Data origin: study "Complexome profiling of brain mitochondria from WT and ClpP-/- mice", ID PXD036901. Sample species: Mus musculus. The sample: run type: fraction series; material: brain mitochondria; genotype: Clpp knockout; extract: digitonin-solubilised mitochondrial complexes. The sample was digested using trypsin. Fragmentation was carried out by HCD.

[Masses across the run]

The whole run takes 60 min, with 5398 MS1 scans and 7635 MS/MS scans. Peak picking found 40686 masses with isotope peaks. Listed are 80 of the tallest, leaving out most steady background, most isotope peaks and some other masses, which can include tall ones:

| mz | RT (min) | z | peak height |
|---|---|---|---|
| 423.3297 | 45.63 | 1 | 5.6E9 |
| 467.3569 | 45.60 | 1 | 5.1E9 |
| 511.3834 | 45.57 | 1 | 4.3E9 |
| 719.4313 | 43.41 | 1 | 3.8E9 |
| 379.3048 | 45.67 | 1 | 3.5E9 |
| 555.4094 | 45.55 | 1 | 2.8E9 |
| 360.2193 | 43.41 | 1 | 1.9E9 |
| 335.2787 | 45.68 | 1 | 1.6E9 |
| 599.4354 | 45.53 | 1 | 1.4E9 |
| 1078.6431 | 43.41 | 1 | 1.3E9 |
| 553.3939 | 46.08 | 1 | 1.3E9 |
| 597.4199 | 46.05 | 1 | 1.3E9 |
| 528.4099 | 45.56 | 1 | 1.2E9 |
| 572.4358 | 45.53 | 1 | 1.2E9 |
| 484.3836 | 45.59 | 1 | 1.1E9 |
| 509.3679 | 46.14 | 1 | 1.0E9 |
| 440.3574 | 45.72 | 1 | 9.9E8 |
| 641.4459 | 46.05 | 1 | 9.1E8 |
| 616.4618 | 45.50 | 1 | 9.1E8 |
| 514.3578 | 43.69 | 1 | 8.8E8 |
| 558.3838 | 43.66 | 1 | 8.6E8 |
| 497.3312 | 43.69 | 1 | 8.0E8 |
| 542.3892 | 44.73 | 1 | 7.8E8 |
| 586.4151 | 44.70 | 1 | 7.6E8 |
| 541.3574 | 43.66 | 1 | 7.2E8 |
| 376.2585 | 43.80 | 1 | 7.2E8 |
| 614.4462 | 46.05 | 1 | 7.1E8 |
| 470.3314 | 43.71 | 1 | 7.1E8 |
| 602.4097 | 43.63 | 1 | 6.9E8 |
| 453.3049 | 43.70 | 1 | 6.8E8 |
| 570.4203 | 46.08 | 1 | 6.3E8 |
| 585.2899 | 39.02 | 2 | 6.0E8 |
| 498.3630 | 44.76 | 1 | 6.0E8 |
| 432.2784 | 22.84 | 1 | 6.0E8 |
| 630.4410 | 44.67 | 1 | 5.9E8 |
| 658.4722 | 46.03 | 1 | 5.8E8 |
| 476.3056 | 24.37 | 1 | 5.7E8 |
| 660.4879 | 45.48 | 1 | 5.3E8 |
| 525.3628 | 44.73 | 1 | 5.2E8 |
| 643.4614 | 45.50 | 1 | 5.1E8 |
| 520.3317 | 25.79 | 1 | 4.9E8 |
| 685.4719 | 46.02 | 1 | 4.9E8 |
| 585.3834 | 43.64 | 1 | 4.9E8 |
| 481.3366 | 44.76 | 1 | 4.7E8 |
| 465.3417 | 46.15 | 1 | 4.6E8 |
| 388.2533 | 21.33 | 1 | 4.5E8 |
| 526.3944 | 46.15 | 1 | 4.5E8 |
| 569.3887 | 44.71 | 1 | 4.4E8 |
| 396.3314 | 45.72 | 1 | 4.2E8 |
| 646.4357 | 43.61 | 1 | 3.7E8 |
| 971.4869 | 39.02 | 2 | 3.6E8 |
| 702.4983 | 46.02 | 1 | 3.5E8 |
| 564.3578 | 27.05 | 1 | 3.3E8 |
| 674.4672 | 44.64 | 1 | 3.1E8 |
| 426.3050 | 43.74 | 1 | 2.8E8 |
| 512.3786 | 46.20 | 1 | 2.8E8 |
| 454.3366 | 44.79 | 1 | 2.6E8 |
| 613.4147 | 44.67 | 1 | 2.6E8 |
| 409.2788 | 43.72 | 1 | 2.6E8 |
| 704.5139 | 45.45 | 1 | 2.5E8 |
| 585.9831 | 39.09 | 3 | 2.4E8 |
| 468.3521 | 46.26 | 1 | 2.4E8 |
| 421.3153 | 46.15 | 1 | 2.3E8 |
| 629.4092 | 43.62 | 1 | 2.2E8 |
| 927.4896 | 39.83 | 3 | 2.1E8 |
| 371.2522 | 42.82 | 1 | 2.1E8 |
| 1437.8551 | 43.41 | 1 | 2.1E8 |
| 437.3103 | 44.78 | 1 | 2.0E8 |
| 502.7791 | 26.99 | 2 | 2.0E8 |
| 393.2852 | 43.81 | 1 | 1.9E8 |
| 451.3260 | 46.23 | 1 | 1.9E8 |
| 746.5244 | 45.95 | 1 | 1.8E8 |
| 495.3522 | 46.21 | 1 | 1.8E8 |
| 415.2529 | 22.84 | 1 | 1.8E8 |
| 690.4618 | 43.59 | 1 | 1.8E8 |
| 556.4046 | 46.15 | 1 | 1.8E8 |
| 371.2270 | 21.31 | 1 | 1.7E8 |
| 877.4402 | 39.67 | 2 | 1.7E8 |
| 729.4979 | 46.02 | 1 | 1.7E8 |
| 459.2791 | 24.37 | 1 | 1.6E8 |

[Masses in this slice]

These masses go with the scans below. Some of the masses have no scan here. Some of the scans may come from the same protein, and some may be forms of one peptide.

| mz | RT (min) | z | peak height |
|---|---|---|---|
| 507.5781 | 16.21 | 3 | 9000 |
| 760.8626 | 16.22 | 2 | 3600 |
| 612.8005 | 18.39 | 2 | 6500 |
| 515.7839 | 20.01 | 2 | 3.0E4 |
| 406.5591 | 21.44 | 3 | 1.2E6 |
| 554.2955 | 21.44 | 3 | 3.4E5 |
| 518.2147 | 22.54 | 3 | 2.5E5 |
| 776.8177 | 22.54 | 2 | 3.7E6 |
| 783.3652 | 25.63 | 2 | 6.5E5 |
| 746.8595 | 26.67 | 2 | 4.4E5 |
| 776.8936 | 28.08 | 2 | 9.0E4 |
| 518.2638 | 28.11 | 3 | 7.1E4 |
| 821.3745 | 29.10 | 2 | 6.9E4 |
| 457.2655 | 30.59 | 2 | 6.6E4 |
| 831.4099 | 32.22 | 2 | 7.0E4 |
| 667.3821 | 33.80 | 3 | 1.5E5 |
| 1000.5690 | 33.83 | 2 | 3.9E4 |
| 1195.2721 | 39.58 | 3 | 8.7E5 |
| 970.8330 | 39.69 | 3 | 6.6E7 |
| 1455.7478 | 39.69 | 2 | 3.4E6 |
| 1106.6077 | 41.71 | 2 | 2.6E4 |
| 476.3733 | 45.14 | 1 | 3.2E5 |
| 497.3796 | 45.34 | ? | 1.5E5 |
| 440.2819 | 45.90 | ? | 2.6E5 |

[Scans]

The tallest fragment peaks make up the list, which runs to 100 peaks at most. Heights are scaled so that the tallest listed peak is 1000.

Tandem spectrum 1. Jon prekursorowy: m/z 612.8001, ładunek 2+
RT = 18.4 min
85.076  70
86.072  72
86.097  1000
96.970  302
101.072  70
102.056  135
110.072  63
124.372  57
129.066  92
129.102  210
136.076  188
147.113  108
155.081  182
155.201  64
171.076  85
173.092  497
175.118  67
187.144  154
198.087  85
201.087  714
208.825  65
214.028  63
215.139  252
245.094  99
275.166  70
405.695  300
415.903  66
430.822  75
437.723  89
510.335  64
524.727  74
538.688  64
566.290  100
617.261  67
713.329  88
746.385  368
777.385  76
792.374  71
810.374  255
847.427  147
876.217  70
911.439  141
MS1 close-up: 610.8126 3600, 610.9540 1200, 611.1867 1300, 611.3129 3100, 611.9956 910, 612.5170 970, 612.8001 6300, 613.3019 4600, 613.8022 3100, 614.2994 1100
What each peak is: y1 147.113, y2 275.166, y5 566.290, y6 713.329, y7 810.374, y7^2+ 405.695, y8 911.439, b2 201.087, y1-H2O 129.102, y7-CH4SO 746.385, y8-CH4SO 847.427, a2 173.092, int. GA 129.066, int. IT-CO 187.144, int. IT 215.139, int. PM(ox) 245.094, imm(L/I) 86.097, imm(Q) 101.072, imm(E) 102.056, imm(Y) 136.076
ID: AEITPM(ox)YGAQK
Match confidence: secure, 99%
From: Growth hormone-inducible transmembrane protein (Ghitm, Q91VC9)

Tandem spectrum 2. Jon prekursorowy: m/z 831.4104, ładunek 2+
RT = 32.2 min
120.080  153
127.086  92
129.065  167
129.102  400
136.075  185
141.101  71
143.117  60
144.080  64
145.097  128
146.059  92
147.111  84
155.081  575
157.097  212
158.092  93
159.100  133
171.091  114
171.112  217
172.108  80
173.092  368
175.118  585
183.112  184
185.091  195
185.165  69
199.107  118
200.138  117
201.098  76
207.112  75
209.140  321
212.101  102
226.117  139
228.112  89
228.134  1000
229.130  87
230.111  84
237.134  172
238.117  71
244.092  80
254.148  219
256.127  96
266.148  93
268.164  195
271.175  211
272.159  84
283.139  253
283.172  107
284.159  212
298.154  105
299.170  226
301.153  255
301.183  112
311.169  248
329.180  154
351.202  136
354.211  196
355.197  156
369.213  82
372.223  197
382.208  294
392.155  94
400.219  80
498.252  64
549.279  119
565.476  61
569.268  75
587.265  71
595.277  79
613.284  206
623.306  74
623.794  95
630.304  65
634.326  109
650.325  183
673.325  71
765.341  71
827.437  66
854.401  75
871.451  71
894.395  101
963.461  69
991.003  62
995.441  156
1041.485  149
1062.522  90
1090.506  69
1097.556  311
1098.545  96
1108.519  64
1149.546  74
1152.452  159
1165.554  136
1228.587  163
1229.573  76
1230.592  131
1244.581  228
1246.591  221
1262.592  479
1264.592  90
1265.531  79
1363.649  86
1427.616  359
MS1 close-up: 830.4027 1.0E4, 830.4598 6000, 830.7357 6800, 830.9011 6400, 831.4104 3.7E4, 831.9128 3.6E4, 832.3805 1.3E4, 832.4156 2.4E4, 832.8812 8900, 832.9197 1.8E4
What each peak is: no assignments
ID: none found

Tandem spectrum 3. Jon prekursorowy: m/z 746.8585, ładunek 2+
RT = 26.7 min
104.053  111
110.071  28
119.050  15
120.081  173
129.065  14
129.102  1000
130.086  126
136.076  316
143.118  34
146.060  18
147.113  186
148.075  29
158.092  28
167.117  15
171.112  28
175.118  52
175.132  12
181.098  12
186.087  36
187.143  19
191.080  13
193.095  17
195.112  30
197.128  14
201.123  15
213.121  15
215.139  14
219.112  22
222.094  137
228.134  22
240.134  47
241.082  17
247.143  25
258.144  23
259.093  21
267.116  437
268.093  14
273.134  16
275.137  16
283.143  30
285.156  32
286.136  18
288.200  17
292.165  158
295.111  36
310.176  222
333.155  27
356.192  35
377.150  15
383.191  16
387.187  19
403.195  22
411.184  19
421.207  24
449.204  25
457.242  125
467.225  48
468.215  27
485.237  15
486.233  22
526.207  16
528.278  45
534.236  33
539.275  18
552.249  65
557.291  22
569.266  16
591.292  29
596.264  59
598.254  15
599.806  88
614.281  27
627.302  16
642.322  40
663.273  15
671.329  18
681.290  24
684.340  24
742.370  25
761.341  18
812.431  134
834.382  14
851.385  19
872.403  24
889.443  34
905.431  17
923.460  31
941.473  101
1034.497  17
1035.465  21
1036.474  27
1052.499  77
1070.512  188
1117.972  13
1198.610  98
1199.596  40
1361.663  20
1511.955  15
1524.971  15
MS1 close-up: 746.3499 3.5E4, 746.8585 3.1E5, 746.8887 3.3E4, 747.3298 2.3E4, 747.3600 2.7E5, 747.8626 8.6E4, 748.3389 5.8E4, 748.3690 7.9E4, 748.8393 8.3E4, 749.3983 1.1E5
What each peak is: y1 147.113, y2 310.176, y3 457.242, y4 528.278, y5 642.322, y7 812.431, y8 941.473, y9 1070.512, y10 1198.610, y10^2+ 599.806, y11 1361.663, b2 295.111, b4 552.249, b5 681.290, b7 851.385, b9 1036.474, y1-H2O 129.102, y1-NH3 130.086, y2-H2O 292.165, y8-H2O 923.460, y9-H2O 1052.499, y10-NH3^2+ 591.292, b4-H2O 534.236, b5-H2O 663.273, a2 267.116, int. GL-CO 143.118, int. NA-CO 158.092, int. GL 171.112, int. NA 186.087, int. AF 219.112, int. LN 228.134, int. KE-H2O 240.134, int. EE-H2O 241.082, int. KE 258.144, int. EE 259.093, int. GLN 285.156, int. NAF 333.155, int. GLNA 356.192, int. KEE 387.187, int. YKE-H2O 403.195, int. YKE 421.207, imm(M) 104.053, imm(F) 120.081, imm(Y) 136.076
ID: MYKEEGLNAFYK
Match confidence: secure, 99%
From: Solute carrier family 25 member 3 (Slc25a3, Q8VEM8)

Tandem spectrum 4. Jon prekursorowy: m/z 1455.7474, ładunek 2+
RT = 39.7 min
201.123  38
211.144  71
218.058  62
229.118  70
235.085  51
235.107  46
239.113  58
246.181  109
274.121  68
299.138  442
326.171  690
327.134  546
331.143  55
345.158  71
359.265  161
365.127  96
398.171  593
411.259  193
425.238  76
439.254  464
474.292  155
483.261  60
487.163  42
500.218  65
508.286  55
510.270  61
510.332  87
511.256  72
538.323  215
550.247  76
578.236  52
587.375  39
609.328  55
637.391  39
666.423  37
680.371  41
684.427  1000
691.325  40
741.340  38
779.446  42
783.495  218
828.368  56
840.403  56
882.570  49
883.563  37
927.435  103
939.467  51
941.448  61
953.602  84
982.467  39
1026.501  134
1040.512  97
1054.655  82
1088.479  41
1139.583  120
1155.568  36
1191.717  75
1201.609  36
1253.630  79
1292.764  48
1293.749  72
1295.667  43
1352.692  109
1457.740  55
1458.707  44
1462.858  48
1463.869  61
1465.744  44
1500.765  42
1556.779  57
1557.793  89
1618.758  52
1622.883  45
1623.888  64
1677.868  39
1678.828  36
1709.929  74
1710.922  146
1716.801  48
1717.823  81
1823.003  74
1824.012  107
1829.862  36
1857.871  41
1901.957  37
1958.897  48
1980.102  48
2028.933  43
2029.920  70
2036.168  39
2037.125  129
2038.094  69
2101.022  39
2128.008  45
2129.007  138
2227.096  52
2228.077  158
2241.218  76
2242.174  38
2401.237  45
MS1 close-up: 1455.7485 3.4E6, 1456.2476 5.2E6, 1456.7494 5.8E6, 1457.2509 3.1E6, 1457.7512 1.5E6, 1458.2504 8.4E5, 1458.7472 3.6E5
What each peak is: y2 246.181, y3 359.265, y4 474.292, y5 587.375, y6 684.427, y7 783.495, y8 882.570, y9 953.602, y10 1054.655, y11 1191.717, y12 1292.764, y14 1462.858, y15 1622.883, y16 1709.929, y17 1823.003, b2 327.134, b3 398.171, b4 511.256, b10 1088.479, b15 1618.758, b19 2028.933, b20 2128.008, b21 2227.096, y6-H2O 666.423, a2 299.138, a4 483.261, int. LS 201.123, int. PL 211.144, int. C(cam)G 218.058, int. LD 229.118, int. YA 235.107, int. TH 239.113, int. LC(cam) 274.121, int. PLD 326.171, int. LC(cam)G 331.143, int. ALC(cam) 345.158, int. C(cam)GF 365.127, int. VPLD 425.238, int. PLDL 439.254, int. PLDLV 538.323, y14 isotope 1463.869, y15 isotope 1623.888, y16 isotope 1710.922, y17 isotope 1824.012, b19 isotope 2029.920
ID: YYALC(cam)GFGGVLSC(cam)GLTHTAVVPLDLVK
Match confidence: secure, 99%
From: Solute carrier family 25 member 3 (Slc25a3, Q8VEM8)

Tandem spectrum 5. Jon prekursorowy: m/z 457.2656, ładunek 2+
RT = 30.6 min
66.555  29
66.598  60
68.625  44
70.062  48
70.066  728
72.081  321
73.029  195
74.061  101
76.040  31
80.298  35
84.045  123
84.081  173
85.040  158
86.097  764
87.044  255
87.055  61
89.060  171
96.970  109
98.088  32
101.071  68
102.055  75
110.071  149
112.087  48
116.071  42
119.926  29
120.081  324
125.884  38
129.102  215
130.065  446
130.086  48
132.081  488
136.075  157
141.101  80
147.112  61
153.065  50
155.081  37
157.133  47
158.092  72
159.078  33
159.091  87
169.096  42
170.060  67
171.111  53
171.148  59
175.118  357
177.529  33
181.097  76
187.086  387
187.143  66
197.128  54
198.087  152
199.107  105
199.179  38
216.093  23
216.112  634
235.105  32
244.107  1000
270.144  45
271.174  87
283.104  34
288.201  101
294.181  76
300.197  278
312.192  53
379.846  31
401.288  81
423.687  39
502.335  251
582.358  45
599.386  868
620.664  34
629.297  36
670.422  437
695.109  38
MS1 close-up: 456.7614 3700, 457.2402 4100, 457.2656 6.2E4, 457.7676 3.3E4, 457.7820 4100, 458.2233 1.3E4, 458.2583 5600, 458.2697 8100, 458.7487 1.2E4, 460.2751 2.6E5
What each peak is: y1 175.118, y2 288.201, y3 401.288, y4 502.335, y5 599.386, y5^2+ 300.197, y6 670.422, b2 244.107, y1-NH3 158.092, y2-NH3 271.174, y5-NH3 582.358, a2 216.112, int. AP-CO 141.101, int. AP 169.096, int. PT-CO 171.111, int. PT-H2O 181.097, int. PT 199.107, int. APT 270.144, int. PTI-H2O 294.181, int. PTI 312.192, imm(P) 70.066, imm(T) 74.061, imm(L/I) 86.097, imm(R-NH3) 112.087, imm(W) 159.091
ID: GWAPTILR
Match confidence: secure, 99%
From: Mitochondrial glutathione transporter SLC25A40 (Slc25a40, Q8BGP6)

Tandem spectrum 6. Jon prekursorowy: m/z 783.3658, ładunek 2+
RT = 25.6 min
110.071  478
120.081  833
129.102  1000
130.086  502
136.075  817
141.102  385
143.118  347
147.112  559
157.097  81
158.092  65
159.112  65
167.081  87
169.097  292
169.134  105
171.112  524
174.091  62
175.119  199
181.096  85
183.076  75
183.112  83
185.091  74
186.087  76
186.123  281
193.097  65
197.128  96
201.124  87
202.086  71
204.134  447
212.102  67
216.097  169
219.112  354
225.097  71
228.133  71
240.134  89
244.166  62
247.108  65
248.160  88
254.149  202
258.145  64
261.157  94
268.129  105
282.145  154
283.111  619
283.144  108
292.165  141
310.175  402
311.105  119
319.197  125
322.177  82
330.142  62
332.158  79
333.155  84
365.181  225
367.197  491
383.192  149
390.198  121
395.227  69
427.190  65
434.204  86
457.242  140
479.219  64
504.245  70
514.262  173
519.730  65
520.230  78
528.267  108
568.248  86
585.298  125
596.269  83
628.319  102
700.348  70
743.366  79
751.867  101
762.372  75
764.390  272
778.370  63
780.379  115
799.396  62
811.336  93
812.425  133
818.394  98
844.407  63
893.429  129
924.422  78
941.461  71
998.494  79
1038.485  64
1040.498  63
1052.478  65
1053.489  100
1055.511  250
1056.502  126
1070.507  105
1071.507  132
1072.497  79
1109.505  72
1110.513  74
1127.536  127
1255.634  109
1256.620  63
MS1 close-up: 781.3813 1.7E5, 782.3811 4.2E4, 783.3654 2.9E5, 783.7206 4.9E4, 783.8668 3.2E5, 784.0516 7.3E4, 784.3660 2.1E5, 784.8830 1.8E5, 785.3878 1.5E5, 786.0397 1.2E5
Against scan 3, the neutral mass is about 73.01 Da heavier. The peaks in common include scan 3's y1, y2, y3 and y7. Shifted by that mass: scan 3's b9 to 1109.505.
What each peak is: y1 147.112, y2 310.175, y3 457.242, y7 812.425, y8 998.494, y9 1127.536, y10 1255.634, y10^2+ 628.319, b2 311.105, b4 568.248, b6 811.336, b7 924.422, b8^2+ 519.730, b9 1109.505, y1-H2O 129.102, y1-NH3 130.086, y2-H2O 292.165, y9-NH3 1110.513, b2-CH4SO 247.108, b4-CH4SO 504.245, a2 283.111, int. NAF 333.155, imm(F) 120.081, imm(Y) 136.075, b8^2+ isotope 520.230
ID: M(ox)YKEE(cam)GLNAFYK
Match confidence: favoured, 65%
Close rivals: M(ox)YKE(cam)EGLNAFYK (outside chance, 5%)
From: Solute carrier family 25 member 3 (Slc25a3, Q8VEM8), if the peptide is right

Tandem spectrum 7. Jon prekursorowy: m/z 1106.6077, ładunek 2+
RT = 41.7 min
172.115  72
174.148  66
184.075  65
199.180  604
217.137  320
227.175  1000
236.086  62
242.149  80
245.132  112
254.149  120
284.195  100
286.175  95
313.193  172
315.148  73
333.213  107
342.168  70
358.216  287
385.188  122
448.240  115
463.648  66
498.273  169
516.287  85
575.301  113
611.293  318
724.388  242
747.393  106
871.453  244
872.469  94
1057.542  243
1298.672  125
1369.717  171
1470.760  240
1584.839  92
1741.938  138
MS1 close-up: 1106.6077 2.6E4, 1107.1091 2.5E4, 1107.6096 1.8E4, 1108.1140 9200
What each peak is: y3 333.213, y4 448.240, y6 724.388, y7 871.453, y8 1057.542, y10 1298.672, y11 1369.717, y12 1470.760, b2 227.175, b3 358.216, a2 199.180, int. IM-CO 217.137, int. LQ 242.149, int. IM 245.132, int. LTA 286.175, int. LQWF 575.301
ID: IIMIGTLTALQWFIYDSVK
Match confidence: secure, 99%
From: Solute carrier family 25 member 3 (Slc25a3, Q8VEM8)

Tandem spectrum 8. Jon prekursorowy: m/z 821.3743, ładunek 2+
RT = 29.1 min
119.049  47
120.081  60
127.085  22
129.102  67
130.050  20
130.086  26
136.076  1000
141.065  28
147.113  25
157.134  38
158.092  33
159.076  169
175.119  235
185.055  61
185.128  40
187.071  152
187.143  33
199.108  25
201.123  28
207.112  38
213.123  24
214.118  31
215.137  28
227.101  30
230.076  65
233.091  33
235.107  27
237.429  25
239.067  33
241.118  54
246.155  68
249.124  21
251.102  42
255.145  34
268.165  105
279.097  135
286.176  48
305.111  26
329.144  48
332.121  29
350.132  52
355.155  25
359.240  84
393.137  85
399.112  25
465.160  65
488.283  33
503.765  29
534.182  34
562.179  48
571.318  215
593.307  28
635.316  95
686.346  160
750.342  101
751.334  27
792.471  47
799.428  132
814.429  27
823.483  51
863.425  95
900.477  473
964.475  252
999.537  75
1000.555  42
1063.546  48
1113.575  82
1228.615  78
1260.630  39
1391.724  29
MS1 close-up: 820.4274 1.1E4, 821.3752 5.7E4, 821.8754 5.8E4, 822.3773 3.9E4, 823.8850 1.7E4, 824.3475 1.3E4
What each peak is: y1 175.119, y2 246.155, y3 359.240, y4 488.283, y5 635.316, y6 750.342, y7 863.425, y8 964.475, y9 1063.546, b2 187.071, b3 350.132, b4 465.160, y1-NH3 158.092, y5-CH4SO 571.318, y6-CH4SO 686.346, y7-CH4SO 799.428, y8-CH4SO 900.477, y11-CH4SO 1228.615, b3-H2O 332.121, b5-NH3 562.179, a2 159.076, int. LA-CO 157.134, int. LA 185.128, int. TL-CO 187.143, int. VT 201.123, int. AY-CO 207.112, int. NV 214.118, int. TL 215.137, int. DN 230.076, int. AY 235.107, int. YD-CO 251.102, int. YD 279.097, int. DNV 329.144, int. YDN 393.137, imm(Y) 136.076
ID: DAYDNVTLDM(ox)ELAR
Match confidence: secure, 99%
From: Proline dehydrogenase 1, mitochondrial (Prodh, Q9WU79)

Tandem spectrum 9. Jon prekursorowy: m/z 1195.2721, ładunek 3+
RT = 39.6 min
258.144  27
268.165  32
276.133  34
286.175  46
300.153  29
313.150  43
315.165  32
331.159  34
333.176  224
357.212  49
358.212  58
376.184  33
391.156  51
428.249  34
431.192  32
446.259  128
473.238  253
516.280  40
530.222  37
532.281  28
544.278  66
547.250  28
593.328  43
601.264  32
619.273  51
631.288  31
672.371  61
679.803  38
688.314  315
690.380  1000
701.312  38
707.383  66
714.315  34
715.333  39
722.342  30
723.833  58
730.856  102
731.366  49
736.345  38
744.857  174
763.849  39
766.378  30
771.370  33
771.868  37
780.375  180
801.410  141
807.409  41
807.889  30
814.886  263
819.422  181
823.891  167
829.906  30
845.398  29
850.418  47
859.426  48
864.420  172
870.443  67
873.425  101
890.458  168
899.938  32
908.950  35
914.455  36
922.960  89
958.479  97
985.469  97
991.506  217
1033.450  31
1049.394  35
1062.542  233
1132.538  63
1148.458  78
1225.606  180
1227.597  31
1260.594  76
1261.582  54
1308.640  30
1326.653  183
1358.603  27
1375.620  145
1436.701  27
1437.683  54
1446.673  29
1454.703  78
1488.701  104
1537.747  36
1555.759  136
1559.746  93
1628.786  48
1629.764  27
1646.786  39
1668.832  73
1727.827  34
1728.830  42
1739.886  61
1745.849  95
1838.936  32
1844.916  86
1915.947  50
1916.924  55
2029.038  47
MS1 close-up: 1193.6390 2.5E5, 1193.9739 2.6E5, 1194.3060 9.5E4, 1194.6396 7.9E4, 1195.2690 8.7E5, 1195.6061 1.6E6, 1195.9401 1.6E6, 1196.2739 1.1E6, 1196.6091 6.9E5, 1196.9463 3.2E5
What each peak is: y3 333.176, y4 446.259, y5 593.328, y6 690.380, y7 819.422, y8 890.458, y9 991.506, y10 1062.542, y11 1225.606, y12 1326.653, y13 1454.703, y14 1555.759, y15 1668.832, y16 1739.886, y17 1838.936, b6 707.383, b7 870.443, b8 985.469, b9 1132.538, b10 1260.594, b11 1375.620, b11^2+ 688.314, b12 1488.701, b12^2+ 744.857, b13 1559.746, b13^2+ 780.375, b14 1646.786, b14^2+ 823.891, b15 1745.849, b15^2+ 873.425, b16 1844.916, b16^2+ 922.960, b17 1915.947, b17^2+ 958.479, b18 2029.038, y3-H2O 315.165, y4-H2O 428.249, y6-H2O 672.371, y7-H2O 801.410, y12-H2O 1308.640, y13-H2O 1436.701, y13-NH3 1437.683, y14-H2O 1537.747, b11-NH3 1358.603, b11-NH3^2+ 679.803, b12-NH3^2+ 736.345, b13-H2O^2+ 771.370, b13-NH3^2+ 771.868, b14-H2O^2+ 814.886, b15-H2O 1727.827, b15-NH3 1728.830, b15-H2O^2+ 864.420, int. ASV 258.144, int. SVV-H2O 268.165, int. FQ 276.133, int. SVV 286.175, int. DIA 300.153, int. TQT-H2O 313.150, int. TQT 331.159, int. KVE 357.212, int. PFI 358.212, int. FID 376.184, int. PFID 473.238, int. PFIDA 544.278
ID: VKVENHYDFQDIASVVALTQTYATAEPFIDAK
Match confidence: secure, 98%
From: Synapsin-2 (Syn2, Q64332)

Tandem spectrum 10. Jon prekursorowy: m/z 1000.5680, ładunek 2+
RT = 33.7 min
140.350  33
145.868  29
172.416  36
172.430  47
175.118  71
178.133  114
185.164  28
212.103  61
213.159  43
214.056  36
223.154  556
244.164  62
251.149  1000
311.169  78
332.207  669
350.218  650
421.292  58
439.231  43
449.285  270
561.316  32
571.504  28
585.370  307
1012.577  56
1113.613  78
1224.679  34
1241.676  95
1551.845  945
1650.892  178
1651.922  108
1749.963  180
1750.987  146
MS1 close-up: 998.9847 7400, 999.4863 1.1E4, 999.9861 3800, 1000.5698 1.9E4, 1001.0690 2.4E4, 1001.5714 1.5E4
What each peak is: y1 175.118, y5 585.370, y9 1012.577, y10 1113.613, y11 1241.676, y14 1551.845, b2 251.149, b3 350.218, b4 449.285, b3-H2O 332.207, a2 223.154, a4 421.292, int. LV-CO 185.164, int. PN 212.103, int. LV 213.159, int. VPN 311.169, int. PNVQ 439.231
ID: HLVVPNVQTGQLEPLLSR
Match confidence: probable, 90%
From: Proline dehydrogenase 1, mitochondrial (Prodh, Q9WU79)

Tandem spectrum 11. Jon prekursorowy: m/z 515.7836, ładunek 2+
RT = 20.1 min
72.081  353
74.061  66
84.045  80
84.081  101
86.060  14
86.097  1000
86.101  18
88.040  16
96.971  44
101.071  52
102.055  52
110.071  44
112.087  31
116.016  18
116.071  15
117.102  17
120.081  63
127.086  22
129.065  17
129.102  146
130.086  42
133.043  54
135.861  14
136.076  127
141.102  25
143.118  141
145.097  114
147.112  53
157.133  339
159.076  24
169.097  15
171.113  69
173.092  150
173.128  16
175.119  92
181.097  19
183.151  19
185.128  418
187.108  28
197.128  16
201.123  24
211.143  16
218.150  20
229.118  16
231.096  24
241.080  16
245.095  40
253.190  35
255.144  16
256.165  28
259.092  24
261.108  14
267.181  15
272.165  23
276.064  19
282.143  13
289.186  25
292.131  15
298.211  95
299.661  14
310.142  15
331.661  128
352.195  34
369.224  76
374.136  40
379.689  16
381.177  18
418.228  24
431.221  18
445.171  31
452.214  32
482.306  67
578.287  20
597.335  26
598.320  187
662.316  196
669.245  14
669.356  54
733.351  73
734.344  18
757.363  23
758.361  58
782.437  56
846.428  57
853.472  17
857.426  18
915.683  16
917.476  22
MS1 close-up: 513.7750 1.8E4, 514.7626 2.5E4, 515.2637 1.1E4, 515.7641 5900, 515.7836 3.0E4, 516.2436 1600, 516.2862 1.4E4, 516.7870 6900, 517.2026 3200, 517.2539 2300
What each peak is: y1 147.112, y2 218.150, y3 289.186, y4 418.228, y6 662.316, y6^2+ 331.661, y7 733.351, y8 846.428, y9 917.476, b2 185.128, b3 298.211, y1-H2O 129.102, y1-NH3 130.086, y2-NH3 201.123, y6-CH4SO 598.320, y6-CH4SO^2+ 299.661, y7-CH4SO 669.356, y8-CH4SO 782.437, y9-CH4SO 853.472, a2 157.133, int. AP-CO 141.102, int. AP 169.097, int. PM(ox) 245.095, int. ALA 256.165, int. PM(ox)E 374.136, int. APM(ox)E 445.171, imm(E-H2O) 84.045, imm(K-NH3) 84.081, imm(L/I) 86.097, imm(E) 102.055
ID: IALAPM(ox)EAAK
Match confidence: secure, 99%
From: Solute carrier family 25 member 3 (Slc25a3, Q8VEM8)

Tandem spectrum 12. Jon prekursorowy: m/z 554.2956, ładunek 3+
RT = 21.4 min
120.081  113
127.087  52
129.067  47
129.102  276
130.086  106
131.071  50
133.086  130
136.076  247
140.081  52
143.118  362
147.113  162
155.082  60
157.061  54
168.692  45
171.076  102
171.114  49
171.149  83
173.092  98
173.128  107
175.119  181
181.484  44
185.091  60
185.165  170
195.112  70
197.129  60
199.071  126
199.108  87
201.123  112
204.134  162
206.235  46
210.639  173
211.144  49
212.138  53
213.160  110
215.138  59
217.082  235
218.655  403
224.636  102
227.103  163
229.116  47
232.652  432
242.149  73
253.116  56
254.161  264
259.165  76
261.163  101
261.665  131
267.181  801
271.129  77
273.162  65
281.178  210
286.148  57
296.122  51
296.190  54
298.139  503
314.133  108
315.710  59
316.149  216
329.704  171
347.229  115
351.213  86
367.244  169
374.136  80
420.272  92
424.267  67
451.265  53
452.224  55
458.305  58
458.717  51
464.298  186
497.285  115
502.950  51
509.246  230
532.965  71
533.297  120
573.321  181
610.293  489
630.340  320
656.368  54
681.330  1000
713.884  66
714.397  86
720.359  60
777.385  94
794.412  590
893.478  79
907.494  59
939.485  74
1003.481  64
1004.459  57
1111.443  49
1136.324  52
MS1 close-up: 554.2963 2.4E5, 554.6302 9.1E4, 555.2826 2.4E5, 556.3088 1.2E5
What each peak is: y1 147.113, y3 347.229, y5 573.321, y6 720.359, y8 1003.481, b2 211.144, b3 367.244, b4 464.298, b4^2+ 232.652, b5^2+ 281.178, b6^2+ 329.704, y1-H2O 129.102, y1-NH3 130.086, b3-H2O^2+ 175.119, p-CH4SO^3+ 532.965, p-CH4SO^3+ isotope 533.297
ID: LPRPPPPE(cam)M(ox)PESLK
Match confidence: uncertain, 50%
Close rivals: LPRPPPPEM(ox)PE(cam)SLK (outside chance, 25%)
From: Solute carrier family 25 member 3 (Slc25a3, Q8VEM8), if the peptide is right

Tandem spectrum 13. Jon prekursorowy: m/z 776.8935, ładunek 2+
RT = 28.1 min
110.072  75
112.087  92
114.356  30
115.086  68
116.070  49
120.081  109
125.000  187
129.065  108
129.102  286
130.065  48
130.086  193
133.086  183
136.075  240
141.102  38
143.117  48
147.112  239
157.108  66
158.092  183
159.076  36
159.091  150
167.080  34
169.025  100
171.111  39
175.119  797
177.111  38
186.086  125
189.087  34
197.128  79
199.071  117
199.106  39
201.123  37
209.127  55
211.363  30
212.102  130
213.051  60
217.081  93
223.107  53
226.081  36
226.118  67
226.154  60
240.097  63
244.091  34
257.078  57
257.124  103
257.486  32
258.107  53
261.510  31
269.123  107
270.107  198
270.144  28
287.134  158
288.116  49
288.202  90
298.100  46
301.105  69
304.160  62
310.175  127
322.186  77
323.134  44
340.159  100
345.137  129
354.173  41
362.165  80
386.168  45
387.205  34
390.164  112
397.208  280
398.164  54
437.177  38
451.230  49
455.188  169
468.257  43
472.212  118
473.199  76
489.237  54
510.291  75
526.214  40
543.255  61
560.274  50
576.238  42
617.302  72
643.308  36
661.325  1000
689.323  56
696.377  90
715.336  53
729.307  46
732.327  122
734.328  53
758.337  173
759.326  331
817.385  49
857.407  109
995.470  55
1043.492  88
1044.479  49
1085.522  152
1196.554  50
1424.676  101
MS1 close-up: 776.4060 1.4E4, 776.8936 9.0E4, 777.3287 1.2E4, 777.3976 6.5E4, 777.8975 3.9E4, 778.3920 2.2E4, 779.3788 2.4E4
What each peak is: y1 147.112, y2 310.175, y3 397.208, y4 510.291, y5 696.377, y8 1085.522, y11 1424.676, b2 226.154, b4 468.257, b7 857.407, b8 1043.492, y1-H2O 129.102, y1-NH3 130.086, y9-NH3 1196.554, b2-NH3 209.127, b3-H2O 322.186, b4-NH3 451.230, int. PNQ 340.159, int. WIS 387.205, int. PYE 390.164, int. PYEWI 689.323, imm(Y) 136.075, imm(W) 159.091
ID: KPNQPYEWISYK
Match confidence: secure, 99%
From: Long-chain-fatty-acid--CoA ligase 1 (Acsl1, P41216)

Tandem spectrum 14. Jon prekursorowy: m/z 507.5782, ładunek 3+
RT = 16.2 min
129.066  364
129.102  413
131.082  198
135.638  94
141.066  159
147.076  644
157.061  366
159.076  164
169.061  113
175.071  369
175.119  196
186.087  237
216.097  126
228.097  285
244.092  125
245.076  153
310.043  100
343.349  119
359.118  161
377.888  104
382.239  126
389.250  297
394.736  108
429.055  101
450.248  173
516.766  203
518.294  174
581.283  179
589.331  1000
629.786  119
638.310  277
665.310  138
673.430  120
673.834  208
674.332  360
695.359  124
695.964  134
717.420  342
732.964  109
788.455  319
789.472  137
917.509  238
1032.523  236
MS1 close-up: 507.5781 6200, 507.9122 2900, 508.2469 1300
What each peak is: y1 175.119, y3 389.250, y4 518.294, y5 589.331, y6 717.420, y7 788.455, y7^2+ 394.736, y8 917.509, y9 1032.523, y9^2+ 516.766, y10^2+ 581.283, y11^2+ 638.310, y12^2+ 673.834, b2 175.071, y8-H2O^2+ 450.248, y12-NH3^2+ 665.310, b2-H2O 157.061, b3-H2O 228.097, a2 147.076, int. SA-CO 131.082, int. SA-H2O 141.066, int. SA 159.076, int. AN 186.087, int. NE-CO 216.097, int. NE 244.092, int. ED 245.076, int. NED 359.118
ID: SSANEDEAKAETIR
Match confidence: secure, 99%
From: Synapsin-2 (Syn2, Q64332)

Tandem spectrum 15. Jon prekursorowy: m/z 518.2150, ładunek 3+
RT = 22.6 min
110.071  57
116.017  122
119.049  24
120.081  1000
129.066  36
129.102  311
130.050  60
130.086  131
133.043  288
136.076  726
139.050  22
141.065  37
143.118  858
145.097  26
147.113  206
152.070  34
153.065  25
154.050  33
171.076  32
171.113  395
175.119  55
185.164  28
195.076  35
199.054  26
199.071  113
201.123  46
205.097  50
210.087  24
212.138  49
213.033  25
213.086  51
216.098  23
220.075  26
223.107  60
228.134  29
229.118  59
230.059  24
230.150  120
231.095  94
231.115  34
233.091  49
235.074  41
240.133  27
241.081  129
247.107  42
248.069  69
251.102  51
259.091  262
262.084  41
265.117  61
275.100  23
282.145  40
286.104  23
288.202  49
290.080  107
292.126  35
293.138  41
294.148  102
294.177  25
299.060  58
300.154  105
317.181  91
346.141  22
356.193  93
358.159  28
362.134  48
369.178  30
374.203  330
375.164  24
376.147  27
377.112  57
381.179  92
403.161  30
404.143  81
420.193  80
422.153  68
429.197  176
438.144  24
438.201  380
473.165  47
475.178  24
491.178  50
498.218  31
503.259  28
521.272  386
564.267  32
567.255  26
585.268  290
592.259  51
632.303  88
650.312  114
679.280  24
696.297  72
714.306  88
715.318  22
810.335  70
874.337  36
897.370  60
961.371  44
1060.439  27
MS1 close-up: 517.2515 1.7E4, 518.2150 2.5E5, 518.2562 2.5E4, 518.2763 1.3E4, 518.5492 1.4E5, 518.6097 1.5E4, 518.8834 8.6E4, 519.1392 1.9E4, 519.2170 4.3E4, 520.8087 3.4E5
What each peak is: y1 147.113, y2 294.148, y3 381.179, y4 438.201, y5 585.268, y5^2+ 293.138, y6 714.306, y7 874.337, y8 961.371, b2 171.113, b3 300.154, b4 429.197, b5 592.259, y1-H2O 129.102, y1-NH3 130.086, y2-CH4SO 230.150, y3-CH4SO 317.181, y4-CH4SO 374.203, y4-H2O 420.193, y5-CH4SO 521.272, y5-H2O 567.255, y6-CH4SO 650.312, y6-H2O 696.297, y8-CH4SO 897.370, y9-CH4SO 1060.439, b3-H2O 282.145, a2 143.118, a5 564.267, int. VE-CO 201.123, int. FG 205.097, int. SC(cam)-CO 220.075, int. YS-CO 223.107, int. VE 229.118, int. SC(cam)-H2O 230.059, int. EE-CO 231.095, int. YS-H2O 233.091, int. SM(ox) 235.074, int. EE-H2O 241.081, int. SC(cam) 248.069, int. YS 251.102, int. EE 259.091, int. C(cam)E-CO 262.084, int. C(cam)E 290.080, int. FGS 292.126, int. VEE 358.159, int. SC(cam)E 377.112, int. EEY-H2O 404.143, int. EEY 422.153, imm(F) 120.081, imm(C(cam)) 133.043, imm(Y) 136.076
ID: AVEEYSC(cam)EFGSM(ox)K
Match confidence: secure, 99%
From: Solute carrier family 25 member 3 (Slc25a3, Q8VEM8)

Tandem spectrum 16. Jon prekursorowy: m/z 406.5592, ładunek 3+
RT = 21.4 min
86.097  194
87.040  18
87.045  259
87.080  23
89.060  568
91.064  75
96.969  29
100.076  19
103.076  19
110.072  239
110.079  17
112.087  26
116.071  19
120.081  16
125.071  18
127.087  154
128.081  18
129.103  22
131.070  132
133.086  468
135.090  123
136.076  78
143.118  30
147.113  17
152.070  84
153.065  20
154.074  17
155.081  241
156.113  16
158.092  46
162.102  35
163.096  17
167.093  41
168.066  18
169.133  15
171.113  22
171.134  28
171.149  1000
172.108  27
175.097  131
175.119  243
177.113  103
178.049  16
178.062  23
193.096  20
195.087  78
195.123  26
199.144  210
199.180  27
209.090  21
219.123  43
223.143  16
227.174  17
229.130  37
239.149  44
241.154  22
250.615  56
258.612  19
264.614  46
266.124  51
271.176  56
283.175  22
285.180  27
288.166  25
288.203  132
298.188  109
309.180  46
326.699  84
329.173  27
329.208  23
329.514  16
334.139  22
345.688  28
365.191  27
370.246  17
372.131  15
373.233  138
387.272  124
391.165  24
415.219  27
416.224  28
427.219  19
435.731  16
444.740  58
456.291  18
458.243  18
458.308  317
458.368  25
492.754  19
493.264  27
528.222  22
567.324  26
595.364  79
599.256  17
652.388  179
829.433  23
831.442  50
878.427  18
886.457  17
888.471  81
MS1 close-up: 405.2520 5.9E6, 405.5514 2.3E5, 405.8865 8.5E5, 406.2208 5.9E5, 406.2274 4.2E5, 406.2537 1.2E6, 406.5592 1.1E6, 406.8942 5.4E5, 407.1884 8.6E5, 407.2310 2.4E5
What each peak is: y1 175.119, b2 199.144, b5 595.364, y1-NH3 158.092, y2-NH3 229.130, a2 171.149, imm(L/I) 86.097, imm(R-NH3) 112.087, imm(Y) 136.076
ID: VVPWIDVYAR
Match confidence: uncertain, 55%
From: Vascular endothelial growth factor B (Vegfb, P49766), if the peptide is right

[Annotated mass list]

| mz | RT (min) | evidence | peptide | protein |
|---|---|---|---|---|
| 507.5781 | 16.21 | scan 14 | SSANEDEAKAETIR | Syn2 |
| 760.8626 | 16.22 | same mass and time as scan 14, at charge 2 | SSANEDEAKAETIR | Syn2 |
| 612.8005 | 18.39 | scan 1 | AEITPM(ox)YGAQK | Ghitm |
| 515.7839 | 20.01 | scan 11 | IALAPM(ox)EAAK | Slc25a3 |
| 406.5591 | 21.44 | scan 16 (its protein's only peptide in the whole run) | VVPWIDVYAR (uncertain) | Vegfb, if the peptide is right (rests on one peptide) |
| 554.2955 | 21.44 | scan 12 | LPRPPPPE(cam)M(ox)PESLK (only a guess) | Slc25a3, if the peptide is right |
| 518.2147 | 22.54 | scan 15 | AVEEYSC(cam)EFGSM(ox)K | Slc25a3 |
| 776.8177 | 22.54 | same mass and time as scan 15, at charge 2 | AVEEYSC(cam)EFGSM(ox)K | Slc25a3 |
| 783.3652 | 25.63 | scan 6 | M(ox)YKEE(cam)GLNAFYK (uncertain) | Slc25a3, if the peptide is right |
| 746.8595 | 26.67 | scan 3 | MYKEEGLNAFYK | Slc25a3 |
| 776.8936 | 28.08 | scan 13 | KPNQPYEWISYK | Acsl1 |
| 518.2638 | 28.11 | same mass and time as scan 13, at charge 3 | KPNQPYEWISYK | Acsl1 |
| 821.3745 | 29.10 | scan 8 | DAYDNVTLDM(ox)ELAR | Prodh |
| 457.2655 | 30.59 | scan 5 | GWAPTILR | Slc25a40 |
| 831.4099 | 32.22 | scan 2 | unknown | - |
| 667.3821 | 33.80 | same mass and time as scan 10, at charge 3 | HLVVPNVQTGQLEPLLSR | Prodh |
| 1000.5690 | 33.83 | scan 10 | HLVVPNVQTGQLEPLLSR | Prodh |
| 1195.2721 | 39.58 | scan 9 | VKVENHYDFQDIASVVALTQTYATAEPFIDAK | Syn2 |
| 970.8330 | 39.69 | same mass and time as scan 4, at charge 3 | YYALC(cam)GFGGVLSC(cam)GLTHTAVVPLDLVK | Slc25a3 |
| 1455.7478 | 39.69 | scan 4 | YYALC(cam)GFGGVLSC(cam)GLTHTAVVPLDLVK | Slc25a3 |
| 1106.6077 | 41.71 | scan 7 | IIMIGTLTALQWFIYDSVK | Slc25a3 |
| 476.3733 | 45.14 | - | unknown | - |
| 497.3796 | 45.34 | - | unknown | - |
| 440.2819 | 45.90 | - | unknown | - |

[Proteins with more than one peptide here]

- Scans 3, 4, 7, 11 and 15: 5 peptides of Solute carrier family 25 member 3 (Slc25a3, Q8VEM8). These scans cover residues 46-85, 173-182, 202-213 and 314-332 of its 357 residues. Scans 6 and 12 may belong here too.
- Scans 8 and 10: 2 peptides of Proline dehydrogenase 1, mitochondrial (Prodh, Q9WU79). These scans cover residues 329-346 and 417-430 of its 599 residues.
- Scans 9 and 14: 2 peptides of Synapsin-2 (Syn2, Q64332). These scans cover residues 281-312 and 561-574 of its 586 residues.